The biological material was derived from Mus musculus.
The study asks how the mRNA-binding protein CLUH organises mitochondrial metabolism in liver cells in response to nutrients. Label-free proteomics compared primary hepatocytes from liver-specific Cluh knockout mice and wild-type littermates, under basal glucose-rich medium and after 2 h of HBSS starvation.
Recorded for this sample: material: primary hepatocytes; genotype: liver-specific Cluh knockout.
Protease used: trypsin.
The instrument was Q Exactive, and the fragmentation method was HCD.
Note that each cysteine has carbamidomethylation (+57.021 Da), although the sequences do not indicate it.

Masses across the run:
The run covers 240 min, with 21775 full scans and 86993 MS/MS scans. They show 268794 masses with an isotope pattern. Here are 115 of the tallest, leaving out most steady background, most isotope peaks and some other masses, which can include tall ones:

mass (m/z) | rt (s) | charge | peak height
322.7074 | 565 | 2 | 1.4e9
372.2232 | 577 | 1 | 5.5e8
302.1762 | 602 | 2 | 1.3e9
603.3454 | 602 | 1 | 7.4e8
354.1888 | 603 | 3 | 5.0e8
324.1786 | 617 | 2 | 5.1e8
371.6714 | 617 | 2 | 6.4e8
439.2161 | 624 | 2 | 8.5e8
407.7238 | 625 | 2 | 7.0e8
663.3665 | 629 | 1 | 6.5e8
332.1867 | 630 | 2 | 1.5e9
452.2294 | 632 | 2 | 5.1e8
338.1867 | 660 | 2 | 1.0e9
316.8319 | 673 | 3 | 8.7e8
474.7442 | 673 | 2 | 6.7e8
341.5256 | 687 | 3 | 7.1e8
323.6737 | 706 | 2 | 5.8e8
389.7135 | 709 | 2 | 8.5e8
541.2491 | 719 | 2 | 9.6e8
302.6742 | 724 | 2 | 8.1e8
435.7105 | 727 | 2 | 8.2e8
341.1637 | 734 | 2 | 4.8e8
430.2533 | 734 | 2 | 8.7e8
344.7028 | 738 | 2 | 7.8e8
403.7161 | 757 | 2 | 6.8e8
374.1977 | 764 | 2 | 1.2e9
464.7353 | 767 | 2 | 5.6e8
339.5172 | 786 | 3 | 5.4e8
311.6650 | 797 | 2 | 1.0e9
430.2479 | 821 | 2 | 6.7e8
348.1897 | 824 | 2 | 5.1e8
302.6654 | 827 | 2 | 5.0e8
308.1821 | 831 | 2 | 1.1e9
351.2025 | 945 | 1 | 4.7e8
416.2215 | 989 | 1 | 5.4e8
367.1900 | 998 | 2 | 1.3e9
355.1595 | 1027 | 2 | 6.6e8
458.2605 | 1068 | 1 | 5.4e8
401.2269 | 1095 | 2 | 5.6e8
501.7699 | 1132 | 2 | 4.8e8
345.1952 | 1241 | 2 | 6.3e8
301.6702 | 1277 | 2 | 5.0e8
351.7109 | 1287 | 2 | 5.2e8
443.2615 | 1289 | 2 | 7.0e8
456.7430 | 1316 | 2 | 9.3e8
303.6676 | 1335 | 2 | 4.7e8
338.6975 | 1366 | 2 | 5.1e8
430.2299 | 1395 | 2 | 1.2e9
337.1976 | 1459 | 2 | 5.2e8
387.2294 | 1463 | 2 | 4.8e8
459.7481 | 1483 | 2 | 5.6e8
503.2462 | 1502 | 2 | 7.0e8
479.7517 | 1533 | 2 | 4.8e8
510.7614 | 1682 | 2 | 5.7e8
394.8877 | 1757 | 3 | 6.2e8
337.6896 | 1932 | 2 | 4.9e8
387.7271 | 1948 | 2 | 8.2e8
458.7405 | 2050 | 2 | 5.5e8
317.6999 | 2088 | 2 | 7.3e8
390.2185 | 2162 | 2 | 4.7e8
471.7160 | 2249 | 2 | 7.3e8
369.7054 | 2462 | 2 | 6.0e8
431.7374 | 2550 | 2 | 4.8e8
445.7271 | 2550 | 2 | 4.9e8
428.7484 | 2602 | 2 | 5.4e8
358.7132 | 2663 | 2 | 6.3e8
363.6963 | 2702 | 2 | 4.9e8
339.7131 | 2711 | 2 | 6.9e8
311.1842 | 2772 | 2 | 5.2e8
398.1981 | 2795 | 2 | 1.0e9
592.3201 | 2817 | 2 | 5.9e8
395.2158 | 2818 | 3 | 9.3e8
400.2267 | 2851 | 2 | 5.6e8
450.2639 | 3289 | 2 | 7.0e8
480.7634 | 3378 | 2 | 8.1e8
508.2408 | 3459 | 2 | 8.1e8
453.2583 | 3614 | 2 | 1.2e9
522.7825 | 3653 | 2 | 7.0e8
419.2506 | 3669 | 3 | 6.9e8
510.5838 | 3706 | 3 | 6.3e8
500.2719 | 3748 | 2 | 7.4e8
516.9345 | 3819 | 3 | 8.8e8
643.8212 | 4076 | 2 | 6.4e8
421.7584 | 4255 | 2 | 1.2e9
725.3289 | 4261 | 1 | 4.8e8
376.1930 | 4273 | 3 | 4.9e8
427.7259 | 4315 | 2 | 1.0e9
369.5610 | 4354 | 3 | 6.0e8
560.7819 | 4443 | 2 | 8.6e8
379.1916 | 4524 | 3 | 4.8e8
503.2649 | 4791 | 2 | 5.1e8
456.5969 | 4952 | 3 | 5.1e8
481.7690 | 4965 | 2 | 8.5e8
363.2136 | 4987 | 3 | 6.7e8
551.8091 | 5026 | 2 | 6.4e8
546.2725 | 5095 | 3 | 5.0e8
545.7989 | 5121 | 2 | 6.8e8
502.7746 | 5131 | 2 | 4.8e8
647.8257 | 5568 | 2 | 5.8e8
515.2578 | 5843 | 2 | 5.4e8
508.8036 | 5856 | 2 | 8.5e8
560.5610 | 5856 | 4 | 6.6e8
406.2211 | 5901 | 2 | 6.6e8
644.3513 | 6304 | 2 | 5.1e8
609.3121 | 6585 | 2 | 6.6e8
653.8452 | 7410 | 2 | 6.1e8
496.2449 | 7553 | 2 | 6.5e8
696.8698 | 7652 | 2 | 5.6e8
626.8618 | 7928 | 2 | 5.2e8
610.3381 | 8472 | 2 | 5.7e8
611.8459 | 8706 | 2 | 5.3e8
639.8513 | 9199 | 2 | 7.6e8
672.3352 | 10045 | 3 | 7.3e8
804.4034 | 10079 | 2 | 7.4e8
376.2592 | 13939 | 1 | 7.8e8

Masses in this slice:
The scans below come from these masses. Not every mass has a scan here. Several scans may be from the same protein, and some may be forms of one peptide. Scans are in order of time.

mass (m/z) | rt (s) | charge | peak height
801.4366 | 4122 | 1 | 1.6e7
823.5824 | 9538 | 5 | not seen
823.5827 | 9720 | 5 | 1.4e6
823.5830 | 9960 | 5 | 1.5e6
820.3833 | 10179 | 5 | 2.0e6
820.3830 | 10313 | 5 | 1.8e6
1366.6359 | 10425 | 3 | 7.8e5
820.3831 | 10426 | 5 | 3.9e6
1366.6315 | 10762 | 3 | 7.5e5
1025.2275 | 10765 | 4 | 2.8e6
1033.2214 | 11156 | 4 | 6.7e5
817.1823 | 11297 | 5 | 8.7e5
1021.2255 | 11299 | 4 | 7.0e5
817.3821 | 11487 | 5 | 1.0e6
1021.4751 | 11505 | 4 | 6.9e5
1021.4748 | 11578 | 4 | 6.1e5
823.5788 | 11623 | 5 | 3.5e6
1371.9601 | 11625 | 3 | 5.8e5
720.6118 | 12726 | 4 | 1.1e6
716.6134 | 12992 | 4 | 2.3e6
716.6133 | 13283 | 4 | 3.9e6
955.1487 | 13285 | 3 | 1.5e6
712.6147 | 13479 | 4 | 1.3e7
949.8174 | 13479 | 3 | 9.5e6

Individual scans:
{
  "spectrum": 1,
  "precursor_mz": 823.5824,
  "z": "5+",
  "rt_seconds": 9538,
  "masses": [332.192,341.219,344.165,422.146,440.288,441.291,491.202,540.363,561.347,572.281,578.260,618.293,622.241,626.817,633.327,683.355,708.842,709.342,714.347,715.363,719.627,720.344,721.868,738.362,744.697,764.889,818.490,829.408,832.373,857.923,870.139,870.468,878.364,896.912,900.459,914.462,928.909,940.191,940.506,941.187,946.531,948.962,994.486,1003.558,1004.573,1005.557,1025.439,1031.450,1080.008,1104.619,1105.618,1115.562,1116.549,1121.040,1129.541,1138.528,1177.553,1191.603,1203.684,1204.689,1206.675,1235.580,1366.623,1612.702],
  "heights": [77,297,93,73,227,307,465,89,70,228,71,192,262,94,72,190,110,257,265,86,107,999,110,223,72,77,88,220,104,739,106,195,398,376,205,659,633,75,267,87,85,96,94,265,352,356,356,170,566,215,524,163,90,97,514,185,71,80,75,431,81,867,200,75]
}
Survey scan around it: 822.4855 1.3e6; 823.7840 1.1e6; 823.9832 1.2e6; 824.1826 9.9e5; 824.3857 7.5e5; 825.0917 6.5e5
Candidate: TRAFITHSGSHGIYEGICNGVPM(ox)VM(ox)MPLFGDQMDNAK
How sure: 65%
Runners-up: TRAFITHSGSHGIYEGICNGVPM(ox)VMM(ox)PLFGDQMDNAK (confidence 10%); TRAFITHSGSHGIYEGICNGVPMVM(ox)M(ox)PLFGDQMDNAK (confidence 10%)
The peaks do not settle the modification site.
Protein: UDP-glucuronosyltransferase 1A1 (Ugt1a1, Q63886) (or a close relative)
Fragment assignments for the leading candidate:
332.192 → y3
344.165 → internal VPM(ox)
491.202 → internal PM(ox)VM(ox)
572.281 → b16 3+
578.260 → y5
618.293 → y11 2+
622.241 → internal PM(ox)VM(ox)M
626.817 → b12 2+
683.355 → b13 2+
720.344 → b20 3+
764.889 → b14 2+
829.408 → b15 2+
857.923 → b16 2+
878.364 → y8
896.912 → y16-CH4SO 2+
914.462 → b17 2+
928.909 → y16 2+
994.486 → b18 2+
1025.439 → y9
1080.008 → b20 2+
1121.040 → b21-NH3 2+
1129.541 → b21 2+
1138.528 → y10
1235.580 → y11
1366.623 → y12
1612.702 → y14

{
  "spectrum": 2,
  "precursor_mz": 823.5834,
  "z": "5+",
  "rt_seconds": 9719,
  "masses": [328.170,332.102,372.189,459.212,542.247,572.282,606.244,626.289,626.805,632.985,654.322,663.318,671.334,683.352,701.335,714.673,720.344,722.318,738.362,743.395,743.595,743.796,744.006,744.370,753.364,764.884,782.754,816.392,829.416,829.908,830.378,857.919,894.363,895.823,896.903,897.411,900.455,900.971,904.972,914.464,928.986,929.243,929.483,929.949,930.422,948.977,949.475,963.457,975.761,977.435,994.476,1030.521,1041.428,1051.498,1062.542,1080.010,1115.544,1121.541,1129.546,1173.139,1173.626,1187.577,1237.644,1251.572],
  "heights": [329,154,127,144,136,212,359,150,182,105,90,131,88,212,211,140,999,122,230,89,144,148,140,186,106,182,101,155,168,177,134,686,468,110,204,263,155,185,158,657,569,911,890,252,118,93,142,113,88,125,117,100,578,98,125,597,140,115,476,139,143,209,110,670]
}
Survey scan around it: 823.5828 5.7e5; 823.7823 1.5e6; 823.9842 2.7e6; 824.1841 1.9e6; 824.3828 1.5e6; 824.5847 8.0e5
Candidate: TRAFITHSGSHGIYEGICNGVPMVMM(ox)PLFGDQM(ox)DNAK
How sure: 35%
Runners-up: TRAFITHSGSHGIYEGICNGVPMVM(ox)MPLFGDQM(ox)DNAK (confidence 30%); TRAFITHSGSHGIYEGICNGVPM(ox)VMMPLFGDQM(ox)DNAK (confidence 20%)
The peaks do not settle the modification site.
Protein: UDP-glucuronosyltransferase 1A1 (Ugt1a1, Q63886) (or a close relative)
Fragment assignments for the leading candidate:
328.170 → internal VPM
332.102 → internal CNG
459.212 → internal PMVM
572.282 → b16 3+
606.244 → internal PMVMM(ox)
626.289 → y11 2+
626.805 → b12 2+
663.318 → b18 3+
683.352 → b13 2+
701.335 → b19 3+
720.344 → b20 3+
722.318 → y6
753.364 → b21 3+
764.884 → b14 2+
829.416 → b15 2+
857.919 → b16 2+
894.363 → y8
914.464 → b17 2+
977.435 → y9-CH4SO
994.476 → b18 2+
1041.428 → y9
1051.498 → b19 2+
1080.010 → b20 2+
1129.546 → b21 2+
1187.577 → y11-CH4SO
1251.572 → y11

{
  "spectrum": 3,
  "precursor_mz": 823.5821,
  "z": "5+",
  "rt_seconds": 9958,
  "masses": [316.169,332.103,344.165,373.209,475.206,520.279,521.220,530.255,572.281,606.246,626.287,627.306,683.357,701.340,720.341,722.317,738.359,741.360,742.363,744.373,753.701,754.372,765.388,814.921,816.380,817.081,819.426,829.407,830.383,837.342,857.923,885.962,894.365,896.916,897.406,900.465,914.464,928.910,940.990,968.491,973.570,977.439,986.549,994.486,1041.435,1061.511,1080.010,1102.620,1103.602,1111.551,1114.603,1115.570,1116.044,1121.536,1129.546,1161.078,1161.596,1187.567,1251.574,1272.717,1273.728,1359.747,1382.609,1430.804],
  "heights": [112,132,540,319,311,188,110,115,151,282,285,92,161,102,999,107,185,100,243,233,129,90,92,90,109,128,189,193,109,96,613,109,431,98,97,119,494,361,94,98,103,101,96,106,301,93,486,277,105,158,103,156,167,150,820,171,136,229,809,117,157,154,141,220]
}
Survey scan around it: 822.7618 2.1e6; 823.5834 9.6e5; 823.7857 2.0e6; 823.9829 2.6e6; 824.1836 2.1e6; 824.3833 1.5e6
Candidate: TRAFITHSGSHGIYEGICNGVPMVM(ox)MPLFGDQM(ox)DNAK
How sure: 50%
Runners-up: TRAFITHSGSHGIYEGICNGVPM(ox)VMMPLFGDQM(ox)DNAK (confidence 40%)
The peaks do not settle the modification site.
Protein: UDP-glucuronosyltransferase 1A1 (Ugt1a1, Q63886) (or a close relative)
Fragment assignments for the leading candidate:
332.103 → internal CNG
475.206 → internal PMVM(ox)
521.220 → y9 2+
530.255 → y5-CH4SO
572.281 → b16 3+
606.246 → internal PMVM(ox)M
626.287 → y11 2+
683.357 → b13 2+
701.340 → b19 3+
720.341 → b20 3+
722.317 → y6
829.407 → b15 2+
837.342 → y7
857.923 → b16 2+
894.365 → y8
896.916 → y16-CH4SO 2+
914.464 → b17 2+
928.910 → y16 2+
977.439 → y9-CH4SO
994.486 → b18 2+
1041.435 → y9
1080.010 → b20 2+
1129.546 → b21 2+
1187.567 → y11-CH4SO
1251.574 → y11
1382.609 → y12
Apparently also in the isolation window: SQASGIEVIQLFPEK, charge 2, m/z 823.45; its peaks: y3 373.209, y4 520.279, y8 973.570, y9 1102.620, y11 1272.717, y12 1359.747

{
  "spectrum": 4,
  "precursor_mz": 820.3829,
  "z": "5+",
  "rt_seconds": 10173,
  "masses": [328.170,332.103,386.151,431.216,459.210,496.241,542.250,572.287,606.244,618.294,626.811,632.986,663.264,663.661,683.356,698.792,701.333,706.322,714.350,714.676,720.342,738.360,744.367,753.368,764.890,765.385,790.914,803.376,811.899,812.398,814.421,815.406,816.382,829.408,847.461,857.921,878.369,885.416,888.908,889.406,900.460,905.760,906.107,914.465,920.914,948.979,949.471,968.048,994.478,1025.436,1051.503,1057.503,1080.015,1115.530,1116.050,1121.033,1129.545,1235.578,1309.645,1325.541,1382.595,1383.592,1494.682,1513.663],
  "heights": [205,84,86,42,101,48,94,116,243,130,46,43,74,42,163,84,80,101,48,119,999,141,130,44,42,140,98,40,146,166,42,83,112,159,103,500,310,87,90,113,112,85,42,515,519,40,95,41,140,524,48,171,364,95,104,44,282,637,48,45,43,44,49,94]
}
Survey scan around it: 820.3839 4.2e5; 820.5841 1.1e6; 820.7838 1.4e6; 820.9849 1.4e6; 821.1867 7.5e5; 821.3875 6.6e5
Candidate: TRAFITHSGSHGIYEGICNGVPMVMM(ox)PLFGDQMDNAK
How sure: 60%
Runners-up: TRAFITHSGSHGIYEGICNGVPMVM(ox)MPLFGDQMDNAK (confidence 25%); TRAFITHSGSHGIYEGICNGVPM(ox)VMMPLFGDQMDNAK (confidence 5%)
The peaks do not settle the modification site.
Protein: UDP-glucuronosyltransferase 1A1 (Ugt1a1, Q63886) (or a close relative)
Fragment assignments for the leading candidate:
328.170 → internal VPM
332.103 → internal CNG
459.210 → internal PMVM
572.287 → b16 3+
606.244 → internal PMVMM(ox)
618.294 → y11 2+
626.811 → b12 2+
683.356 → b13 2+
701.333 → b19 3+
706.322 → y6
720.342 → b20 3+
753.368 → b21 3+
764.890 → b14 2+
829.408 → b15 2+
857.921 → b16 2+
878.369 → y8
888.908 → y16-CH4SO 2+
889.406 → y16-CH4SO 2+ isotope
906.107 → b25 3+
914.465 → b17 2+
920.914 → y16 2+
994.478 → b18 2+
1025.436 → y9
1051.503 → b19 2+
1080.015 → b20 2+
1121.033 → b21-NH3 2+
1129.545 → b21 2+
1235.578 → y11
1513.663 → y13

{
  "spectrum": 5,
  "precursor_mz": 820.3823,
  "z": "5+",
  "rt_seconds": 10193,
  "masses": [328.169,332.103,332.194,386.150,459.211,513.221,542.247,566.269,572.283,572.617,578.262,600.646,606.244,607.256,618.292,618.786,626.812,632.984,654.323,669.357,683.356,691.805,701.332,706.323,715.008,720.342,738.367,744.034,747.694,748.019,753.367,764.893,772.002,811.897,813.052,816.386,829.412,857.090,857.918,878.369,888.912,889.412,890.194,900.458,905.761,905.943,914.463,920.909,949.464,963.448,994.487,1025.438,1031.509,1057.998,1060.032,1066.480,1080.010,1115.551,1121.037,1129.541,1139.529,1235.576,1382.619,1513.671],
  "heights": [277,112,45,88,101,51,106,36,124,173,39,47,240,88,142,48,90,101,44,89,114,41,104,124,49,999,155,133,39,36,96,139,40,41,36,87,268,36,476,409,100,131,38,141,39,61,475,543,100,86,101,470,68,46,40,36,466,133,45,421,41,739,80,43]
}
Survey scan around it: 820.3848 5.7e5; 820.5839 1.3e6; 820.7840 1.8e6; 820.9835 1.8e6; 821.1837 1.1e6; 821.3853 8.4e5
Candidate: TRAFITHSGSHGIYEGICNGVPMVMM(ox)PLFGDQMDNAK
How sure: 95%
Protein: UDP-glucuronosyltransferase 1A1 (Ugt1a1, Q63886) (or a close relative)
Fragment assignments:
328.169 → internal VPM
332.103 → internal CNG
332.194 → y3
459.211 → internal PMVM
513.221 → y9 2+
572.283 → b16 3+
572.617 → b16 3+ isotope
578.262 → y5
606.244 → internal PMVMM(ox)
618.292 → y11 2+
626.812 → b12 2+
683.356 → b13 2+
691.805 → y12 2+
701.332 → b19 3+
706.323 → y6
720.342 → b20 3+
753.367 → b21 3+
764.893 → b14 2+
829.412 → b15 2+
857.918 → b16 2+
878.369 → y8
888.912 → y16-CH4SO 2+
889.412 → y16-CH4SO 2+ isotope
905.943 → b17-NH3 2+
914.463 → b17 2+
920.909 → y16 2+
994.487 → b18 2+
1025.438 → y9
1080.010 → b20 2+
1121.037 → b21-NH3 2+
1129.541 → b21 2+
1235.576 → y11
1382.619 → y12
1513.671 → y13

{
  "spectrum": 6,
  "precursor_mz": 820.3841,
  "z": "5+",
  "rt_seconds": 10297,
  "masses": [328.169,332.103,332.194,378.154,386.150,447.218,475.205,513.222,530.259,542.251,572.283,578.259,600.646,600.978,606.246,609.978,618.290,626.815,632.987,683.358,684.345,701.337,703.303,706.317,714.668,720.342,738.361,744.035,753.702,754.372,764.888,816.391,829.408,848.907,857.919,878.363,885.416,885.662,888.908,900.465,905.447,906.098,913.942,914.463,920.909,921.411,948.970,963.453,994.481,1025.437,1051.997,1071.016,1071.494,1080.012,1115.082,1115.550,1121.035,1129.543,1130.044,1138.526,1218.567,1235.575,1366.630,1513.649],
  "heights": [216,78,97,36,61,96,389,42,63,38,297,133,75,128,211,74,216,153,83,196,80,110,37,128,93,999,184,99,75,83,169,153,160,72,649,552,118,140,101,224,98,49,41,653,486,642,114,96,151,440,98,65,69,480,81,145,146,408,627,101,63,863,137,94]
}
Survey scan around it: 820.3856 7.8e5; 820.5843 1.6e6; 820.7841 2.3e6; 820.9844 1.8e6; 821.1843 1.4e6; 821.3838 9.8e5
The same precursor as scan 5, but 2 min later. A modification may sit on another residue here, which would move the fragments between the two sites. The peaks in common include that scan's y6, y8, y9, y9 2+, y11, y11 2+, y13 and y16 2+.
Candidate: TRAFITHSGSHGIYEGICNGVPMVM(ox)MPLFGDQMDNAK
How sure: 70%
Runners-up: TRAFITHSGSHGIYEGICNGVPM(ox)VMMPLFGDQMDNAK (confidence 15%); TRAFITHSGSHGIYEGICNGVPMVMM(ox)PLFGDQMDNAK (confidence 10%)
The peaks do not settle the modification site.
Protein: UDP-glucuronosyltransferase 1A1 (Ugt1a1, Q63886) (or a close relative)
Fragment assignments for the leading candidate:
328.169 → internal VPM
332.103 → internal CNG
332.194 → y3
378.154 → internal MVM(ox)
447.218 → y4
475.205 → internal PMVM(ox)
513.222 → y9 2+
530.259 → internal PLFGD
572.283 → b16 3+
578.259 → y5
606.246 → internal PMVM(ox)M
609.978 → b17 3+
618.290 → y11 2+
626.815 → b12 2+
683.358 → b13 2+
701.337 → b19 3+
703.303 → internal PMVM(ox)MP
706.317 → y6
720.342 → b20 3+
764.888 → b14 2+
829.408 → b15 2+
848.907 → b16-H2O 2+
857.919 → b16 2+
878.363 → y8
888.908 → y16-CH4SO 2+
905.447 → b17-H2O 2+
914.463 → b17 2+
920.909 → y16 2+
921.411 → y16 2+ isotope
994.481 → b18 2+
1025.437 → y9
1071.494 → b20-NH3 2+
1080.012 → b20 2+
1121.035 → b21-NH3 2+
1129.543 → b21 2+
1130.044 → b21 2+ isotope
1138.526 → y10
1235.575 → y11
1366.630 → precursor 3+
1513.649 → y13

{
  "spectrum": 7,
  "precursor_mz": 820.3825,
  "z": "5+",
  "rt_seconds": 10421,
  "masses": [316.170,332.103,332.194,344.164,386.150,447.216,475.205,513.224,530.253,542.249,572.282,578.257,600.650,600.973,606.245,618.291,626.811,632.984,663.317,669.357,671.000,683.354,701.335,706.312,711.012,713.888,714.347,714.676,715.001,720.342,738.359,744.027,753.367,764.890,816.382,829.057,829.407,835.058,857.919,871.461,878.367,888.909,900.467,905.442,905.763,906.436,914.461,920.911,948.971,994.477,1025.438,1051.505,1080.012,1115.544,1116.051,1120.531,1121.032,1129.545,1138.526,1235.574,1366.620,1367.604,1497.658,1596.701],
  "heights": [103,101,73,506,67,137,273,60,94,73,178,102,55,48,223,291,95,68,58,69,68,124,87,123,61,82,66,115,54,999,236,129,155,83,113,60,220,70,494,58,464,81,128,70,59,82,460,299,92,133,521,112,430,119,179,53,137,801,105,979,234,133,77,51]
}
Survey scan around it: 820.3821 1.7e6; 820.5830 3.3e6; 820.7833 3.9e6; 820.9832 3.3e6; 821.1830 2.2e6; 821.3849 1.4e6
Same precursor as scan 5, but 4 min later. A modification may sit on another residue here, which would move the fragments between the two sites. Shared peaks include scan 5's y5, y6, y8, y9, y9 2+, y11, y11 2+ and y16 2+.
Candidate: TRAFITHSGSHGIYEGICNGVPM(ox)VMMPLFGDQMDNAK
How sure: 85%
Runners-up: TRAFITHSGSHGIYEGICNGVPMVM(ox)MPLFGDQMDNAK (confidence 15%)
The peaks do not settle the modification site.
Protein: UDP-glucuronosyltransferase 1A1 (Ugt1a1, Q63886) (or a close relative)
Fragment assignments for the leading candidate:
332.103 → internal CNG
332.194 → y3
344.164 → internal VPM(ox)
447.216 → y4
475.205 → internal PM(ox)VM
513.224 → y9 2+
572.282 → b16 3+
578.257 → y5
606.245 → internal PM(ox)VMM
618.291 → y11 2+
626.811 → b12 2+
663.317 → b18 3+
683.354 → b13 2+
701.335 → b19 3+
706.312 → y6
720.342 → b20 3+
753.367 → b21 3+
764.890 → b14 2+
829.407 → b15 2+
857.919 → b16 2+
878.367 → y8
888.909 → y16-CH4SO 2+
914.461 → b17 2+
920.911 → y16 2+
994.477 → b18 2+
1025.438 → y9
1051.505 → b19 2+
1080.012 → b20 2+
1121.032 → b21-NH3 2+
1129.545 → b21 2+
1138.526 → y10
1235.574 → y11
1366.620 → y12
1497.658 → y13

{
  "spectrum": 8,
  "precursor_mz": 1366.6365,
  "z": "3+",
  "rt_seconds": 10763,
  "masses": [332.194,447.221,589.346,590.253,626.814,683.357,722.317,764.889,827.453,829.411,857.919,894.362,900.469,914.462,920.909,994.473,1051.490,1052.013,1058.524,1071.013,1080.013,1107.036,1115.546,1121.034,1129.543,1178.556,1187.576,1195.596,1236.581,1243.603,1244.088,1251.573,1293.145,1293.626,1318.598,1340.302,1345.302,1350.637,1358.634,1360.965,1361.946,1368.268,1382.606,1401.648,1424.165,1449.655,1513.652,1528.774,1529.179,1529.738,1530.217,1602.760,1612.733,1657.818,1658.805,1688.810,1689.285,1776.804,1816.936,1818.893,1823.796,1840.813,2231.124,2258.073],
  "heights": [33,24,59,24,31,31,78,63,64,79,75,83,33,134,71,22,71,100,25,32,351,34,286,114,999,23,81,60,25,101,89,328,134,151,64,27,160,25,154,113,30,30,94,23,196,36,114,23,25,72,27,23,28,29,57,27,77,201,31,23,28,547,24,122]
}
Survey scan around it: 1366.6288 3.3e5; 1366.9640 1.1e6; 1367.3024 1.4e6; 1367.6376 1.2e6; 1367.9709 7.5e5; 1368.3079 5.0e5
The same neutral mass as scan 7, in a different charge state, but 6 min later. A modification may sit on another residue here, which would move the fragments between the two sites. The peaks in common include that scan's b17 2+, b18 2+, b19 2+, b20 2+, b21 2+, y3, y4 and y16 2+.
Candidate: TRAFITHSGSHGIYEGICNGVPMVMMPLFGDQM(ox)DNAK
How sure: 99%
Protein: UDP-glucuronosyltransferase 1A1 (Ugt1a1, Q63886) (or a close relative)
Fragment assignments:
332.194 → y3
447.221 → y4
589.346 → b5
590.253 → internal PMVMM
626.814 → b12 2+
683.357 → b13 2+
722.317 → y6
764.889 → b14 2+
827.453 → b7
829.411 → b15 2+
857.919 → b16 2+
894.362 → y8
914.462 → b17 2+
920.909 → y16 2+
994.473 → b18 2+
1051.490 → b19 2+
1058.524 → b10
1071.013 → b20-H2O 2+
1080.013 → b20 2+
1121.034 → b21-NH3 2+
1129.543 → b21 2+
1178.556 → b11-NH3
1187.576 → y11-CH4SO
1195.596 → b11
1243.603 → b23 2+
1251.573 → y11
1293.145 → b24 2+
1345.302 → precursor-CH4SO 3+
1358.634 → b25 2+
1360.965 → precursor-NH3 3+
1382.606 → y12
1424.165 → b26 2+
1449.655 → y13-CH4SO
1513.652 → y13
1528.774 → b14
1602.760 → b29 2+
1612.733 → y14
1657.818 → b15
1688.810 → b31 2+
1776.804 → y16-CH4SO
1823.796 → y16-NH3
1840.813 → y16
2258.073 → b21

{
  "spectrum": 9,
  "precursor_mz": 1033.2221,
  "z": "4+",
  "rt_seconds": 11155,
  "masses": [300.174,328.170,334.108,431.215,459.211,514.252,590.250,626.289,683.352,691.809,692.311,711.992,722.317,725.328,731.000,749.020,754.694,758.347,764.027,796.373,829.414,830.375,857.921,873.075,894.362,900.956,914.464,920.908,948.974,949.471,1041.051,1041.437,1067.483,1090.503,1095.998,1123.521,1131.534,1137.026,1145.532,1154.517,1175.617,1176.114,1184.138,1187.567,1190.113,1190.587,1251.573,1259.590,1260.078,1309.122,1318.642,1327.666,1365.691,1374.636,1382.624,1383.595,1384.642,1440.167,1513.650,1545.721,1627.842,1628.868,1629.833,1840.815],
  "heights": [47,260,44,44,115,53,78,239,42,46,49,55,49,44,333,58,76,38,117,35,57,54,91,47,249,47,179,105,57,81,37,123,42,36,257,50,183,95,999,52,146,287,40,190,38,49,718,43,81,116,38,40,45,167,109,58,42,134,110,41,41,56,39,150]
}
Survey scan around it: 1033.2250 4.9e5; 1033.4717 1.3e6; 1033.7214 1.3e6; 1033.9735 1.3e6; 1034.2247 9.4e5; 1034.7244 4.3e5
Candidate: not identified

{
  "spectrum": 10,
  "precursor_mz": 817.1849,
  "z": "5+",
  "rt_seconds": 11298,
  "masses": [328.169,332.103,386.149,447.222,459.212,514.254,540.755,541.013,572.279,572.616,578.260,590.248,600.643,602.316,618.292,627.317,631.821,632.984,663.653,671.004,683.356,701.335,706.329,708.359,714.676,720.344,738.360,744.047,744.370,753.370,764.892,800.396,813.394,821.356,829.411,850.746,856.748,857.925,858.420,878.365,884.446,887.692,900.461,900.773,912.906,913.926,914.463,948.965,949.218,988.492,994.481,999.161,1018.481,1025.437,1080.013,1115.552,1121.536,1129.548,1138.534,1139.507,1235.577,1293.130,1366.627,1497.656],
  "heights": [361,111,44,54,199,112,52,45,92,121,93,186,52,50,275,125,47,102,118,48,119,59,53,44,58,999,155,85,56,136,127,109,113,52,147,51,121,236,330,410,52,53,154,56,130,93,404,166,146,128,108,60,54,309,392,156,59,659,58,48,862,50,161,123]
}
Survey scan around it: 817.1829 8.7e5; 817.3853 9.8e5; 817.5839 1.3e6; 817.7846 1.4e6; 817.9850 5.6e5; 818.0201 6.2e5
Against scan 5, the neutral mass is about 15.99 Da lighter. Shared peaks include that scan's b21 2+, b21 3+, y5, y6, y8, y9, y11 and y11 2+. Shifted by that mass, divided by the ion's charge: scan 5's y12 to 1366.627, y13 to 1497.656, y16 2+ to 912.906.
Candidate: TRAFITHSGSHGIYEGICNGVPMVMMPLFGDQMDNAK
How sure: 99%
Protein: UDP-glucuronosyltransferase 1A1 (Ugt1a1, Q63886) (or a close relative)
Fragment assignments:
328.169 → internal VPM
332.103 → internal CNG
447.222 → y4
459.212 → internal PMVM
572.279 → b16 3+
572.616 → b16 3+ isotope
578.260 → y5
590.248 → internal PMVMM
618.292 → y11 2+
683.356 → b13 2+
701.335 → b19 3+
706.329 → y6
720.344 → b20 3+
753.370 → b21 3+
764.892 → b14 2+
821.356 → y7
829.411 → b15 2+
857.925 → b16 2+
858.420 → b16 2+ isotope
878.365 → y8
912.906 → y16 2+
914.463 → b17 2+
994.481 → b18 2+
1025.437 → y9
1080.013 → b20 2+
1129.548 → b21 2+
1138.534 → y10
1235.577 → y11
1293.130 → b24 2+
1366.627 → y12
1497.656 → y13

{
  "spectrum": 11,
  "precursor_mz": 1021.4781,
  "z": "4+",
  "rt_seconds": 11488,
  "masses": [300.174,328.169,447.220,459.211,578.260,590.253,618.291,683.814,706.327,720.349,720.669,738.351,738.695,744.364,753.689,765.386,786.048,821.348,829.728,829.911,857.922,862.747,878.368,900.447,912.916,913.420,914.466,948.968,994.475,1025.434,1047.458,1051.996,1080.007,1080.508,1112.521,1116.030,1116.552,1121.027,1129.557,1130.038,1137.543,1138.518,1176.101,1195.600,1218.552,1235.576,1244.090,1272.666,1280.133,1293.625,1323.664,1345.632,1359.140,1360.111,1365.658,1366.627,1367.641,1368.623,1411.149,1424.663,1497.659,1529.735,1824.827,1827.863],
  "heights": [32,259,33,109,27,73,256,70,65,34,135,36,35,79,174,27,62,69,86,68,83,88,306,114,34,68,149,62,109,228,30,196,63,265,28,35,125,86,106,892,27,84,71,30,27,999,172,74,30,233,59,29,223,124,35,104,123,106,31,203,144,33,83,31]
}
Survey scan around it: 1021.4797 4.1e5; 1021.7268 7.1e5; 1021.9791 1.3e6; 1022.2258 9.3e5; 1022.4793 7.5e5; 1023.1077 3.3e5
Relative to scan 10, this peptide measures about 1.00 Da heavier. Recurring here: scan 10's y8, y9, y10, y11, y11 2+, y12, y13 and y16 2+. Moved by the same mass, divided by the ion's charge: that scan's b20 2+ to 1080.508, b20 3+ to 720.669, b21 2+ to 1130.038, b21 3+ to 753.689, b24 2+ to 1293.625.
Candidate: TRAFITHSGSHGIYEGICN(deam)GVPMVMMPLFGDQMDNAK
How sure: 98%
Protein: UDP-glucuronosyltransferase 1A1 (Ugt1a1, Q63886) (or a close relative)
Fragment assignments:
328.169 → internal VPM
447.220 → y4
459.211 → internal PMVM
578.260 → y5
590.253 → internal PMVMM
618.291 → y11 2+
683.814 → y12 2+
706.327 → y6
720.669 → b20 3+
753.689 → b21 3+
786.048 → b22 3+
821.348 → y7
829.728 → b23 3+
857.922 → b16 2+
862.747 → b24 3+
878.368 → y8
912.916 → y16 2+
913.420 → y16 2+ isotope
914.466 → b17 2+
994.475 → b18 2+
1025.434 → y9
1051.996 → b19 2+
1080.508 → b20 2+
1121.027 → b21-H2O 2+
1130.038 → b21 2+
1138.518 → y10
1195.600 → b11
1218.552 → y11-NH3
1235.576 → y11
1244.090 → b23 2+
1293.625 → b24 2+
1359.140 → b25 2+
1366.627 → y12
1367.641 → y12 isotope
1424.663 → b26 2+
1497.659 → y13
1529.735 → b28 2+
1824.827 → y16

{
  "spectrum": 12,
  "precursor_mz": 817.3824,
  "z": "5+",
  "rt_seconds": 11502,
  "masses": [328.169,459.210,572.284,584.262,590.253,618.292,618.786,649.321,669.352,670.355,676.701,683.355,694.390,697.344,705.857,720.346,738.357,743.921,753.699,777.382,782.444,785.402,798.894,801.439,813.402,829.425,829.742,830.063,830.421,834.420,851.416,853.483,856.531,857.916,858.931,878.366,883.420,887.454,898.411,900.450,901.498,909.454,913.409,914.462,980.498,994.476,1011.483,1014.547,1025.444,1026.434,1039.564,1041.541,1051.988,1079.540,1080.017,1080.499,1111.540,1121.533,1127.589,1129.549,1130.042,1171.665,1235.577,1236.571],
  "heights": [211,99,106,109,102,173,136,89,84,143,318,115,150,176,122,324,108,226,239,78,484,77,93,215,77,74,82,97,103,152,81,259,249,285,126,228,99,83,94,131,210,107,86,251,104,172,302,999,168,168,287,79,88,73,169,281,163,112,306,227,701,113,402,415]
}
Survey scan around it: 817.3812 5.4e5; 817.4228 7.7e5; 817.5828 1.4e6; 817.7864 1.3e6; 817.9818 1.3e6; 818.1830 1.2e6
The same neutral mass as scan 11, in a different charge state and at about the same time. The peaks in common include that scan's b19 2+, b20 2+, b21 2+, b21 3+, y8, y9, y11 and y11 2+.
Candidate: TRAFITHSGSHGIYEGICN(deam)GVPMVMMPLFGDQMDNAK
How sure: 80%
Protein: UDP-glucuronosyltransferase 1A1 (Ugt1a1, Q63886) (or a close relative), if the peptide is right
Fragment assignments:
328.169 → internal VPM
459.210 → internal PMVM
572.284 → b16 3+
590.253 → internal PMVMM
618.292 → y11 2+
683.355 → b13 2+
753.699 → b21 3+
857.916 → b16 2+
878.366 → y8
914.462 → b17 2+
994.476 → b18 2+
1025.444 → y9
1051.988 → b19 2+
1080.499 → b20 2+
1121.533 → b21-NH3 2+
1130.042 → b21 2+
1235.577 → y11
1236.571 → y11 isotope

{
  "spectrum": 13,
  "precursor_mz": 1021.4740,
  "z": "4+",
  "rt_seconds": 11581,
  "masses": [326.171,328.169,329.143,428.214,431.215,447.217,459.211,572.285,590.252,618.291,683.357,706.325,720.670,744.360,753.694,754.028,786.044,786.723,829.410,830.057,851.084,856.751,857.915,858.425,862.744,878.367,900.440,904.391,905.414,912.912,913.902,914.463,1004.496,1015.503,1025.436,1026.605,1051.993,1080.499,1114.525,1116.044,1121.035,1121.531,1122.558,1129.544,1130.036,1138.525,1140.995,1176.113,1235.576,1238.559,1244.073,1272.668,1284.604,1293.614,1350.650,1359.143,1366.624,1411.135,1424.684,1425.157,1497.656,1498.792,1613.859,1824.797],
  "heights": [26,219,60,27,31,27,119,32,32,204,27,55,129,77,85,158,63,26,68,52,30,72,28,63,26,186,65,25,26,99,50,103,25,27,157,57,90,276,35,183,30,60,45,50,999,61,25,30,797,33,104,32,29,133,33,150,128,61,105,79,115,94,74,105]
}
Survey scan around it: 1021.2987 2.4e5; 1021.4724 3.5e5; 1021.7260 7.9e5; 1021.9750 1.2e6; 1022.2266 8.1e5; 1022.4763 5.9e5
Same precursor as scan 11, but 2 min later. Recurring here: that scan's y8, y9, y10, y11, y11 2+, y12, y13 and y16 2+.
Candidate: TRAFITHSGSHGIYEGICN(deam)GVPMVMMPLFGDQMDNAK
How sure: 90%
Protein: UDP-glucuronosyltransferase 1A1 (Ugt1a1, Q63886) (or a close relative)
Fragment assignments:
328.169 → internal VPM
447.217 → y4
459.211 → internal PMVM
572.285 → b16 3+
590.252 → internal PMVMM
618.291 → y11 2+
683.357 → b13 2+
706.325 → y6
720.670 → b20 3+
753.694 → b21 3+
754.028 → b21 3+ isotope
786.044 → b22 3+
829.410 → b15 2+
857.915 → b16 2+
862.744 → b24 3+
878.367 → y8
904.391 → y16-NH3 2+
912.912 → y16 2+
914.463 → b17 2+
1025.436 → y9
1051.993 → b19 2+
1080.499 → b20 2+
1121.035 → b21-H2O 2+
1121.531 → b21-NH3 2+
1130.036 → b21 2+
1138.525 → y10
1235.576 → y11
1244.073 → b23 2+
1284.604 → b24-H2O 2+
1293.614 → b24 2+
1359.143 → b25 2+
1366.624 → y12
1497.656 → y13

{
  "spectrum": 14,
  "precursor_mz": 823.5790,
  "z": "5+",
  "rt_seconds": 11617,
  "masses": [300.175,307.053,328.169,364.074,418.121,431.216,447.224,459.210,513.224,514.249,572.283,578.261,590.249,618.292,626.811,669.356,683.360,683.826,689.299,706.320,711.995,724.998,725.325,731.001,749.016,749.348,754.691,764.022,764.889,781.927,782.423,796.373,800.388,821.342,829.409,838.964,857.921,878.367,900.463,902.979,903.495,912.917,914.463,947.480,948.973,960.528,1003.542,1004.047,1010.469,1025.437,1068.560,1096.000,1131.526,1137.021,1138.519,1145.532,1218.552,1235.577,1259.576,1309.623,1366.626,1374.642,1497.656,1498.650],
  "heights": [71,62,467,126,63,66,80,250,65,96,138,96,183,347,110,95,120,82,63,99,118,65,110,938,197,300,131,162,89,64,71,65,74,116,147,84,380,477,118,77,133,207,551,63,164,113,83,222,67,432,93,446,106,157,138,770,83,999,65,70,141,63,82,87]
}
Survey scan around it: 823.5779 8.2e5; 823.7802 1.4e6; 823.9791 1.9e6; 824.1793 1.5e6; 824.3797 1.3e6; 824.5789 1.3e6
Against scan 8, this peptide measures about 15.97 Da heavier. Shared peaks include scan 8's b12 2+, b13 2+, b14 2+, b15 2+, b16 2+, b17 2+ and y4.
Candidate: TRAFITHSGSHGIYEGICNGVPM(ox)VM(ox)MPLFGDQMDNAK
How sure: 80%
Protein: UDP-glucuronosyltransferase 1A1 (Ugt1a1, Q63886) (or a close relative), if the peptide is right
Fragment assignments:
447.224 → y4
513.224 → y9 2+
572.283 → b16 3+
578.261 → y5
618.292 → y11 2+
626.811 → b12 2+
683.360 → b13 2+
689.299 → y6-NH3
706.320 → y6
764.889 → b14 2+
821.342 → y7
829.409 → b15 2+
857.921 → b16 2+
878.367 → y8
914.463 → b17 2+
1025.437 → y9
1138.519 → y10
1218.552 → y11-NH3
1235.577 → y11
1366.626 → y12
1374.642 → b25 2+

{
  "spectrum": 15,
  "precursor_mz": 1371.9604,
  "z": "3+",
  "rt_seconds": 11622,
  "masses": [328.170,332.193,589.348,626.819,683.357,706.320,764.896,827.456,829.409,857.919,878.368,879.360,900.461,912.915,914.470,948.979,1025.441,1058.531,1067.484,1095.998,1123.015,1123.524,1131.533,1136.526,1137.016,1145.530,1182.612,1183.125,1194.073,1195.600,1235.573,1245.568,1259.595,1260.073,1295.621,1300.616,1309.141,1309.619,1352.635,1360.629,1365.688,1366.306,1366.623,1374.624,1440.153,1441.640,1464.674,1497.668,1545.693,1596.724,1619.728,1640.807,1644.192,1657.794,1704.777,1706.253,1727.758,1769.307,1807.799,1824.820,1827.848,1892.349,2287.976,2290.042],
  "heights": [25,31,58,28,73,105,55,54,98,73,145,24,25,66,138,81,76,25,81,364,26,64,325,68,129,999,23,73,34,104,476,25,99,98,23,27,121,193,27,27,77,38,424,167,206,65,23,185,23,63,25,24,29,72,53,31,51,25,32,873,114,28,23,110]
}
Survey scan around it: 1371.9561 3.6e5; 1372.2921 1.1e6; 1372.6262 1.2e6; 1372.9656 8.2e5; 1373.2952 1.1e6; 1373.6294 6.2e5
Relative to scan 8, the neutral mass is about 15.97 Da heavier. The peaks in common include that scan's b11, b12 2+, b13 2+, b14 2+, b15, b15 2+, b16 2+ and y3.
Candidate: TRAFITHSGSHGIYEGICNGVPM(ox)VM(ox)MPLFGDQMDNAK
How sure: 60%
Runners-up: TRAFITHSGSHGIYEGICNGVP(ox)M(ox)VMMPLFGDQMDNAK (confidence 20%); TRAFITHSGSHGIYEGICNGVPM(ox)VMM(ox)PLFGDQMDNAK (confidence 5%)
The peaks do not settle the modification site.
Protein: UDP-glucuronosyltransferase 1A1 (Ugt1a1, Q63886) (or a close relative)
Fragment assignments for the leading candidate:
332.193 → y3
589.348 → b5
626.819 → b12 2+
683.357 → b13 2+
706.320 → y6
764.896 → b14 2+
827.456 → b7
829.409 → b15 2+
857.919 → b16 2+
878.368 → y8
914.470 → b8
1025.441 → y9
1058.531 → b10
1195.600 → b11
1235.573 → y11
1365.688 → b13
1366.306 → precursor-NH3 3+
1366.623 → y12
1374.624 → b25 2+
1440.153 → b26 2+
1640.807 → b15-NH3
1644.192 → y30 2+
1657.794 → b15
1704.777 → b31 2+

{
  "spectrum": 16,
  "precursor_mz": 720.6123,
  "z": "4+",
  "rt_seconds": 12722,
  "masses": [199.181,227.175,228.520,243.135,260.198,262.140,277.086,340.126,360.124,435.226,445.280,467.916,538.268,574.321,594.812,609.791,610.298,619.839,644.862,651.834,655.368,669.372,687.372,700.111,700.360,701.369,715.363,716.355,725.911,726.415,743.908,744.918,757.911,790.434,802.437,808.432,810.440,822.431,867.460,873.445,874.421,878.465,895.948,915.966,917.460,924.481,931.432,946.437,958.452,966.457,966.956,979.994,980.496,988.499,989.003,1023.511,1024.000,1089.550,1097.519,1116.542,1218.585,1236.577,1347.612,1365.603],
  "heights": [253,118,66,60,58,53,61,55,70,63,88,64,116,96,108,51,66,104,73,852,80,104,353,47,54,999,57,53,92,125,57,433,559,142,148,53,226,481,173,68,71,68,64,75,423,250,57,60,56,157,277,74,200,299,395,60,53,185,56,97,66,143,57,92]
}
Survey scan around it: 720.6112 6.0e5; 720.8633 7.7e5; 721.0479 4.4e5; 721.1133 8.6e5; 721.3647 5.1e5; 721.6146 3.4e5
Candidate: RM(ox)ETRGAGVTLNVLEM(ox)TADDLENALK
How sure: 99%
Protein: UDP-glucuronosyltransferase 1A1 (Ugt1a1, Q63886) (or a close relative)
Fragment assignments:
243.135 → internal LE
260.198 → y2
277.086 → internal M(ox)E
445.280 → y4
467.916 → b13 3+
538.268 → b10 2+
574.321 → y5
594.812 → b11 2+
609.791 → y11-H2O 2+
610.298 → y11-H2O 2+ isotope
651.834 → b12 2+
701.369 → b13 2+
716.355 → precursor-NH3 4+
757.911 → b14 2+
802.437 → y7
822.431 → b15 2+
895.948 → b16 2+
917.460 → y8
988.499 → y9
1089.550 → y10
1218.585 → y11-H2O
1236.577 → y11
1347.612 → y12-H2O

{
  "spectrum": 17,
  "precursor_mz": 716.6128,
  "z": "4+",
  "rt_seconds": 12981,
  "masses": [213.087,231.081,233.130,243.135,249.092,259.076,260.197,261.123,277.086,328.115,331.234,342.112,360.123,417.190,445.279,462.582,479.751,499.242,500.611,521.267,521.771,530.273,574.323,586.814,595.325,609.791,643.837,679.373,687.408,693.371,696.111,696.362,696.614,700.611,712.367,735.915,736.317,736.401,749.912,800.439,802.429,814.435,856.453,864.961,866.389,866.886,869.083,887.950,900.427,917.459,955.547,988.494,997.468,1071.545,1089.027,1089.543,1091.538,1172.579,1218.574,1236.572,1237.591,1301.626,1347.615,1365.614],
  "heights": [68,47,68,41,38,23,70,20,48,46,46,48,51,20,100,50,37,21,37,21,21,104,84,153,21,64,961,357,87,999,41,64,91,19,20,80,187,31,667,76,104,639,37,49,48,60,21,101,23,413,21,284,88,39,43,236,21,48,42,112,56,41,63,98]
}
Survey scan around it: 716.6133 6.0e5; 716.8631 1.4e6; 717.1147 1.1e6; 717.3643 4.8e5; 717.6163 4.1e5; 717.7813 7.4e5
Against scan 16, the neutral mass is about 16.00 Da lighter. Shared peaks include scan 16's y2, y4, y5, y7, y8, y9, y10 and y11. Shifted by that mass, divided by the ion's charge: scan 16's b10 2+ to 530.273, b11 2+ to 586.814, b12 2+ to 643.837, b13 2+ to 693.371, b13 3+ to 462.582.
Candidate: RMETRGAGVTLNVLEM(ox)TADDLENALK
How sure: 99%
Protein: UDP-glucuronosyltransferase 1A1 (Ugt1a1, Q63886) (or a close relative)
Fragment assignments:
231.081 → internal M(ox)T-H2O
243.135 → internal LE
249.092 → internal M(ox)T
259.076 → internal EM(ox)-H2O
260.197 → y2
277.086 → internal EM(ox)
331.234 → y3
417.190 → b3
445.279 → y4
462.582 → b13 3+
479.751 → b9 2+
521.267 → b10-H2O 2+
521.771 → b10-H2O 2+ isotope
530.273 → b10 2+
574.323 → y5
586.814 → b11 2+
609.791 → y11-H2O 2+
643.837 → b12 2+
687.408 → y6
693.371 → b13 2+
700.611 → precursor-CH4SO 4+
749.912 → b14 2+
802.429 → y7
814.435 → b15 2+
887.950 → b16 2+
900.427 → y8-NH3
917.459 → y8
988.494 → y9
1071.545 → y10-H2O
1089.027 → b20 2+
1089.543 → y10
1172.579 → y11-CH4SO
1218.574 → y11-H2O
1236.572 → y11
1301.626 → y12-CH4SO
1347.615 → y12-H2O
1365.614 → y12

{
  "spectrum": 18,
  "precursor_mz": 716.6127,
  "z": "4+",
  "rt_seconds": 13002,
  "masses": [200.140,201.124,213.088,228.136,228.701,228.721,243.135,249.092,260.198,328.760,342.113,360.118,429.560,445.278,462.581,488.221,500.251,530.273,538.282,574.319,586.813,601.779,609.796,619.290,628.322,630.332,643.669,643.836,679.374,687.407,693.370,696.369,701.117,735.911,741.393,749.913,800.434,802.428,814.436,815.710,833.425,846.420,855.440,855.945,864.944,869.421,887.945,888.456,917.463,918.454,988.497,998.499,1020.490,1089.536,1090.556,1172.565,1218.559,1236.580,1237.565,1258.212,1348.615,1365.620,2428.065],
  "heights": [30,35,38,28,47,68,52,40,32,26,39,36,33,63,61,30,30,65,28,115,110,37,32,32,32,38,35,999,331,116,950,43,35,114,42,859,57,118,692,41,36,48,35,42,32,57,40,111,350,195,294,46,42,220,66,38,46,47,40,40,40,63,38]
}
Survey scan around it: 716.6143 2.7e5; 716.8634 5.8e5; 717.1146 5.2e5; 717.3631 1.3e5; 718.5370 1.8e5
Same precursor as scan 17 and at about the same time. The peaks in common include scan 17's y5, y6, y7, y8, y9, y10, y11 and y12.
Candidate: RMETRGAGVTLNVLEM(ox)TADDLENALK
How sure: 99%
Protein: UDP-glucuronosyltransferase 1A1 (Ugt1a1, Q63886) (or a close relative)
Fragment assignments:
200.140 → internal LN-CO
201.124 → internal VT
228.136 → internal LN
243.135 → internal LE
249.092 → internal M(ox)T
260.198 → y2
429.560 → b12 3+
445.278 → y4
462.581 → b13 3+
530.273 → b10 2+
574.319 → y5
586.813 → b11 2+
609.796 → y11-H2O 2+
643.836 → b12 2+
687.407 → y6
693.370 → b13 2+
741.393 → b14-NH3 2+
749.913 → b14 2+
802.428 → y7
814.436 → b15 2+
846.420 → y15 2+
887.945 → b16 2+
917.463 → y8
988.497 → y9
1089.536 → y10
1218.559 → y11-H2O
1236.580 → y11
1365.620 → y12

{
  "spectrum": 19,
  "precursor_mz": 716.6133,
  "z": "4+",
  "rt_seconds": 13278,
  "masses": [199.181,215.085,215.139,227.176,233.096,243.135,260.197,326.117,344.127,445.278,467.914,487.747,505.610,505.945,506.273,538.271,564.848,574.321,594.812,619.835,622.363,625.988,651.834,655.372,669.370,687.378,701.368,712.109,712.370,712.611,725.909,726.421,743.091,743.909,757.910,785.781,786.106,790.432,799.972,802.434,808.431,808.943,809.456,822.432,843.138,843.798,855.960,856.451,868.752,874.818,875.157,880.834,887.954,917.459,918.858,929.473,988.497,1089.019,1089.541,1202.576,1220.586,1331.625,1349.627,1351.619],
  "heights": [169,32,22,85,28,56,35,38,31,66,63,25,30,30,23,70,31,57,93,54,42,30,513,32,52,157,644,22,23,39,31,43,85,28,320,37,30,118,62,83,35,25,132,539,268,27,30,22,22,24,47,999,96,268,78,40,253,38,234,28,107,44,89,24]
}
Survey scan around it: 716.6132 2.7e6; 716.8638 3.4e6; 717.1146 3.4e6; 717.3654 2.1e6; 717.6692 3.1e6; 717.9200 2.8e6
Same precursor as scan 17, but 5 min later. A modification may sit on another residue here, which would move the fragments between the two sites. Recurring here: scan 17's b20 2+, y2, y4, y5, y7, y8, y9 and y10.
Candidate: RM(ox)ETRGAGVTLNVLEMTADDLENALK
How sure: 99%
Protein: UDP-glucuronosyltransferase 1A1 (Ugt1a1, Q63886) (or a close relative)
Fragment assignments:
215.085 → internal MT-H2O
215.139 → internal TL
233.096 → internal MT
243.135 → internal LE
260.197 → y2
445.278 → y4
467.914 → b13 3+
487.747 → b9 2+
505.610 → b14 3+
505.945 → b14 3+ isotope
538.271 → b10 2+
574.321 → y5
594.812 → b11 2+
625.988 → b17 3+
651.834 → b12 2+
701.368 → b13 2+
712.109 → precursor-H2O 4+
757.910 → b14 2+
802.434 → y7
822.432 → b15 2+
868.752 → b24 3+
887.954 → b16 2+
917.459 → y8
929.473 → b17-H2O 2+
988.497 → y9
1089.019 → b20 2+
1089.541 → y10
1202.576 → y11-H2O
1220.586 → y11
1331.625 → y12-H2O
1349.627 → y12

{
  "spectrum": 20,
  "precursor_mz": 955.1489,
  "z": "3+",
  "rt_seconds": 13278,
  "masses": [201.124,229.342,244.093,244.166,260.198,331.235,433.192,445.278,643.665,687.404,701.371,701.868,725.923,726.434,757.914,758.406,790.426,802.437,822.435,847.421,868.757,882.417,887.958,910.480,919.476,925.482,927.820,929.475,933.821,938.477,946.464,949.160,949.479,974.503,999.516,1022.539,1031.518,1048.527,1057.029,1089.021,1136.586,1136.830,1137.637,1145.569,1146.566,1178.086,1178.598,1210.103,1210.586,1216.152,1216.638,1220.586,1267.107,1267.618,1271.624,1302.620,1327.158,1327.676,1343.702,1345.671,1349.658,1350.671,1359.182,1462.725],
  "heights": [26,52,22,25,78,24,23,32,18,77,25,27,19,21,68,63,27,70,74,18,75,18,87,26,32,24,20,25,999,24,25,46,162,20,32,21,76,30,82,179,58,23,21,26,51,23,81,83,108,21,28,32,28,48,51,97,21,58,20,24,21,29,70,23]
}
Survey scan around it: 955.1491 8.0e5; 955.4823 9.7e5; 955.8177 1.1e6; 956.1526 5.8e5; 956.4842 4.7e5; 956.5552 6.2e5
The same neutral mass as scan 19, at another charge and at about the same time. Recurring here: scan 19's b14 2+, b15 2+, b16 2+, b20 2+, y2, y4, y7 and y11.
Candidate: RM(ox)ETRGAGVTLNVLEMTADDLENALK
How sure: 99%
Protein: UDP-glucuronosyltransferase 1A1 (Ugt1a1, Q63886) (or a close relative)
Fragment assignments:
201.124 → internal VT
244.093 → internal EN
260.198 → y2
331.235 → y3
433.192 → b3
445.278 → y4
687.404 → y6
701.371 → b13 2+
701.868 → b13 2+ isotope
757.914 → b14 2+
802.437 → y7
822.435 → b15 2+
887.958 → b16 2+
929.475 → b17-H2O 2+
933.821 → precursor-CH4SO 3+
938.477 → b17 2+
949.160 → precursor-H2O 3+
949.479 → precursor-NH3 3+
974.503 → b9
1031.518 → b19 2+
1089.021 → b20 2+
1136.586 → b21-H2O 2+
1145.569 → b21 2+
1210.103 → b22 2+
1216.152 → y23 2+
1220.586 → y11
1267.107 → b23 2+
1267.618 → b23 2+ isotope
1271.624 → y24-H2O 2+
1302.620 → b24 2+
1345.671 → y25-NH3 2+
1349.658 → y12
1350.671 → b25-NH3 2+
1359.182 → b25 2+
1462.725 → y13

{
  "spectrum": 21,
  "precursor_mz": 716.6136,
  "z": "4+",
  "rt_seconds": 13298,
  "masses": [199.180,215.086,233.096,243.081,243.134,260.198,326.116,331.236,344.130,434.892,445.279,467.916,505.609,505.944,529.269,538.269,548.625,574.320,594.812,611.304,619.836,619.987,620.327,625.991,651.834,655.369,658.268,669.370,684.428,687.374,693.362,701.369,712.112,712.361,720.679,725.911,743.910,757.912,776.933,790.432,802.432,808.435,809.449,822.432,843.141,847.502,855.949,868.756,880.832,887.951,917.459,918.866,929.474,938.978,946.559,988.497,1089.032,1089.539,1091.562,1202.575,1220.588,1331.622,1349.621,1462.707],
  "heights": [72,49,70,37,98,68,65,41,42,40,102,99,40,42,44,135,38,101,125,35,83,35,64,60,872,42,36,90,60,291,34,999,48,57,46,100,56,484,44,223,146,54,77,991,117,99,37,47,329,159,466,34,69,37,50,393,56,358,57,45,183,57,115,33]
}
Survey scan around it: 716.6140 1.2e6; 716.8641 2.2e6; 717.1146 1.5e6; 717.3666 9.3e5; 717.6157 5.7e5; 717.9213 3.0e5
The same neutral mass as scan 20, at another charge and at about the same time. The peaks in common include scan 20's b16 2+, b20 2+, y2, y3, y4, y7, y11 and y13.
Candidate: RM(ox)ETRGAGVTLNVLEMTADDLENALK
How sure: 99%
Protein: UDP-glucuronosyltransferase 1A1 (Ugt1a1, Q63886) (or a close relative)
Fragment assignments:
215.086 → internal MT-H2O
233.096 → internal MT
243.134 → internal LE
260.198 → y2
331.236 → y3
434.892 → b12 3+
445.279 → y4
467.916 → b13 3+
505.609 → b14 3+
505.944 → b14 3+ isotope
529.269 → b10-H2O 2+
538.269 → b10 2+
548.625 → b15 3+
574.320 → y5
594.812 → b11 2+
625.991 → b17 3+
651.834 → b12 2+
701.369 → b13 2+
712.112 → precursor-H2O 4+
712.361 → precursor-NH3 4+
757.912 → b14 2+
802.432 → y7
822.432 → b15 2+
868.756 → b24 3+
887.951 → b16 2+
917.459 → y8
929.474 → b17-H2O 2+
988.497 → y9
1089.032 → b20 2+
1089.539 → y10
1202.575 → y11-H2O
1220.588 → y11
1331.622 → y12-H2O
1349.621 → y12
1462.707 → y13

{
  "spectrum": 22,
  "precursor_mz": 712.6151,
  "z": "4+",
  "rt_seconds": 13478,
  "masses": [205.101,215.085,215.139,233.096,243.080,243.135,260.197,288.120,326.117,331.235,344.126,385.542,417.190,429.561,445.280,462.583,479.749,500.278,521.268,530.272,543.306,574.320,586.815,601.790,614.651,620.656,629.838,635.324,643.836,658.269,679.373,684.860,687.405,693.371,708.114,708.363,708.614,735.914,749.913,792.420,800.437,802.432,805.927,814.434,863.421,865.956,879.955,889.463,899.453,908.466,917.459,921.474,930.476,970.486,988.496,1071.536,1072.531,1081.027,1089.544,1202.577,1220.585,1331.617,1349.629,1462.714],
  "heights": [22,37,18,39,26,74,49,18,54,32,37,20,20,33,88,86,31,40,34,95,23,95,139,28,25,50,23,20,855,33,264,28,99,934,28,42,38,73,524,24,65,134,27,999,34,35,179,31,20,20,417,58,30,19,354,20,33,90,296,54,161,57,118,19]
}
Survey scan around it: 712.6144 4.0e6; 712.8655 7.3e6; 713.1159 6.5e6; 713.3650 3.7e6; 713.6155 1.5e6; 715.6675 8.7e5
Against scan 18, the neutral mass is about 15.99 Da lighter. Shared peaks include that scan's y2, y4, y5, y6, y7, y8, y9 and y10. Moved by the same mass, divided by the ion's charge: that scan's b16 2+ to 879.955, y11 to 1220.585, y12 to 1349.629.
Candidate: RMETRGAGVTLNVLEMTADDLENALK
How sure: 99%
Protein: UDP-glucuronosyltransferase 1A1 (Ugt1a1, Q63886) (or a close relative)
Fragment assignments:
205.101 → internal MT-CO
215.085 → internal MT-H2O
215.139 → internal TL
233.096 → internal MT
243.135 → internal LE
260.197 → y2
288.120 → internal TAD
331.235 → y3
417.190 → b3
429.561 → b12 3+
445.280 → y4
462.583 → b13 3+
479.749 → b9 2+
500.278 → b14 3+
521.268 → b10-H2O 2+
530.272 → b10 2+
574.320 → y5
586.815 → b11 2+
601.790 → y11-H2O 2+
620.656 → b17 3+
635.324 → b12-NH3 2+
643.836 → b12 2+
684.860 → b13-NH3 2+
687.405 → y6
693.371 → b13 2+
708.114 → precursor-H2O 4+
708.363 → precursor-NH3 4+
708.614 → precursor-NH3 4+ isotope
749.913 → b14 2+
802.432 → y7
805.927 → b15-NH3 2+
814.434 → b15 2+
863.421 → b24 3+
879.955 → b16 2+
899.453 → y8-H2O
917.459 → y8
921.474 → b17-H2O 2+
930.476 → b17 2+
970.486 → y9-H2O
988.496 → y9
1071.536 → y10-H2O
1081.027 → b20 2+
1089.544 → y10
1202.577 → y11-H2O
1220.585 → y11
1331.617 → y12-H2O
1349.629 → y12
1462.714 → y13

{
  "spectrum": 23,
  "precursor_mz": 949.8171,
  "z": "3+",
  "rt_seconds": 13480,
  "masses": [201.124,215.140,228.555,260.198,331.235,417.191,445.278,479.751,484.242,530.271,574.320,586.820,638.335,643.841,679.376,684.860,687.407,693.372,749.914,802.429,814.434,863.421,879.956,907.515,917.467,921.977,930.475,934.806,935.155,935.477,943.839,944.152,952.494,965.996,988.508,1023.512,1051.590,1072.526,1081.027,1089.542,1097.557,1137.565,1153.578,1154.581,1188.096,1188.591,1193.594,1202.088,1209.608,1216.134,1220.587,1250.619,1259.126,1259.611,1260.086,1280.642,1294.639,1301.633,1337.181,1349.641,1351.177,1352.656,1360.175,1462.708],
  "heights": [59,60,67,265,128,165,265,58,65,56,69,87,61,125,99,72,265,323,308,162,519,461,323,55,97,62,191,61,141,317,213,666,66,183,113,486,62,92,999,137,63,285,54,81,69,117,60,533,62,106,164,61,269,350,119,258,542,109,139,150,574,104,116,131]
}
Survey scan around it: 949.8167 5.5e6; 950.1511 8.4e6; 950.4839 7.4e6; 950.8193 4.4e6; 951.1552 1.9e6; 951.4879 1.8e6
The same neutral mass as scan 22, in a different charge state and at about the same time. Recurring here: scan 22's y6, y7, y8, y9, y10, y11, y12 and y13.
Candidate: RMETRGAGVTLNVLEMTADDLENALK
How sure: 98%
Protein: UDP-glucuronosyltransferase 1A1 (Ugt1a1, Q63886) (or a close relative)
Fragment assignments:
201.124 → internal VT
215.140 → internal TL
260.198 → y2
331.235 → y3
417.191 → b3
445.278 → y4
479.751 → b9 2+
530.271 → b10 2+
574.320 → y5
586.820 → b11 2+
643.841 → b12 2+
684.860 → b13-NH3 2+
687.407 → y6
693.372 → b13 2+
749.914 → b14 2+
802.429 → y7
814.434 → b15 2+
879.956 → b16 2+
917.467 → y8
921.977 → b17-NH3 2+
930.475 → b17 2+
944.152 → precursor-NH3 3+
965.996 → b18 2+
988.508 → y9
1023.512 → b19 2+
1072.526 → y10-NH3
1081.027 → b20 2+
1089.542 → y10
1137.565 → b21 2+
1193.594 → b22-NH3 2+
1202.088 → b22 2+
1216.134 → y23 2+
1220.587 → y11
1259.126 → b23 2+
1280.642 → y24 2+
1294.639 → b24 2+
1337.181 → y25-H2O 2+
1349.641 → y12
1351.177 → b25 2+
1462.708 → y13

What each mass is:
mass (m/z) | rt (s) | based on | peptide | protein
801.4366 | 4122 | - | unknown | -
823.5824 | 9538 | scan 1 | TRAFITHSGSHGIYEGICNGVPM(ox)VM(ox)MPLFGDQMDNAK (site uncertain) | Ugt1a1 (or a close relative)
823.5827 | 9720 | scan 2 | TRAFITHSGSHGIYEGICNGVPMVMM(ox)PLFGDQM(ox)DNAK (site uncertain) | Ugt1a1 (or a close relative)
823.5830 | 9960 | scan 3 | TRAFITHSGSHGIYEGICNGVPMVM(ox)MPLFGDQM(ox)DNAK (site uncertain) | Ugt1a1 (or a close relative)
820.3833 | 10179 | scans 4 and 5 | TRAFITHSGSHGIYEGICNGVPMVMM(ox)PLFGDQMDNAK | Ugt1a1 (or a close relative)
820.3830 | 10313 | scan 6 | TRAFITHSGSHGIYEGICNGVPMVM(ox)MPLFGDQMDNAK (site uncertain) | Ugt1a1 (or a close relative)
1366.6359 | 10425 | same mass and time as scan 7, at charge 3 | TRAFITHSGSHGIYEGICNGVPM(ox)VMMPLFGDQMDNAK (site uncertain) | Ugt1a1 (or a close relative)
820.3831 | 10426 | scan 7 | TRAFITHSGSHGIYEGICNGVPM(ox)VMMPLFGDQMDNAK (site uncertain) | Ugt1a1 (or a close relative)
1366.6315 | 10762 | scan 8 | TRAFITHSGSHGIYEGICNGVPMVMMPLFGDQM(ox)DNAK | Ugt1a1 (or a close relative)
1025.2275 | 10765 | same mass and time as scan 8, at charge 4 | TRAFITHSGSHGIYEGICNGVPMVMMPLFGDQM(ox)DNAK | Ugt1a1 (or a close relative)
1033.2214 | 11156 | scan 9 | unknown | -
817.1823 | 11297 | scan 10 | TRAFITHSGSHGIYEGICNGVPMVMMPLFGDQMDNAK | Ugt1a1 (or a close relative)
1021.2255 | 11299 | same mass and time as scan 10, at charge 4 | TRAFITHSGSHGIYEGICNGVPMVMMPLFGDQMDNAK | Ugt1a1 (or a close relative)
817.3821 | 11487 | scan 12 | TRAFITHSGSHGIYEGICN(deam)GVPMVMMPLFGDQMDNAK (uncertain) | Ugt1a1 (or a close relative), if the peptide is right
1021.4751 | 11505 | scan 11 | TRAFITHSGSHGIYEGICN(deam)GVPMVMMPLFGDQMDNAK | Ugt1a1 (or a close relative)
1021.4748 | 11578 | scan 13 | TRAFITHSGSHGIYEGICN(deam)GVPMVMMPLFGDQMDNAK | Ugt1a1 (or a close relative)
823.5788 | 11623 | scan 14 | TRAFITHSGSHGIYEGICNGVPM(ox)VM(ox)MPLFGDQMDNAK (uncertain) | Ugt1a1 (or a close relative), if the peptide is right
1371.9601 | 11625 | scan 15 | TRAFITHSGSHGIYEGICNGVPM(ox)VM(ox)MPLFGDQMDNAK (site uncertain) | Ugt1a1 (or a close relative)
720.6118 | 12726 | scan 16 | RM(ox)ETRGAGVTLNVLEM(ox)TADDLENALK | Ugt1a1 (or a close relative)
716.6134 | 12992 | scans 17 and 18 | RMETRGAGVTLNVLEM(ox)TADDLENALK | Ugt1a1 (or a close relative)
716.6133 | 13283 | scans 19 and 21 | RM(ox)ETRGAGVTLNVLEMTADDLENALK | Ugt1a1 (or a close relative)
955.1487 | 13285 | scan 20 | RM(ox)ETRGAGVTLNVLEMTADDLENALK | Ugt1a1 (or a close relative)
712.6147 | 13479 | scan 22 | RMETRGAGVTLNVLEMTADDLENALK | Ugt1a1 (or a close relative)
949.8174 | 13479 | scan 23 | RMETRGAGVTLNVLEMTADDLENALK | Ugt1a1 (or a close relative)

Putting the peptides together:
- Scans 1, 2, 3, 4, 5, 6, 7, 8, 10, 11, 13, 15, 16, 17, 18, 19, 20, 21, 22 and 23: 2 peptides of UDP-glucuronosyltransferase 1A1 (Ugt1a1, Q63886). These scans cover residues 368-430 of its 535 residues. Each could also come from a close relative. Scans 12 and 14 may belong here too.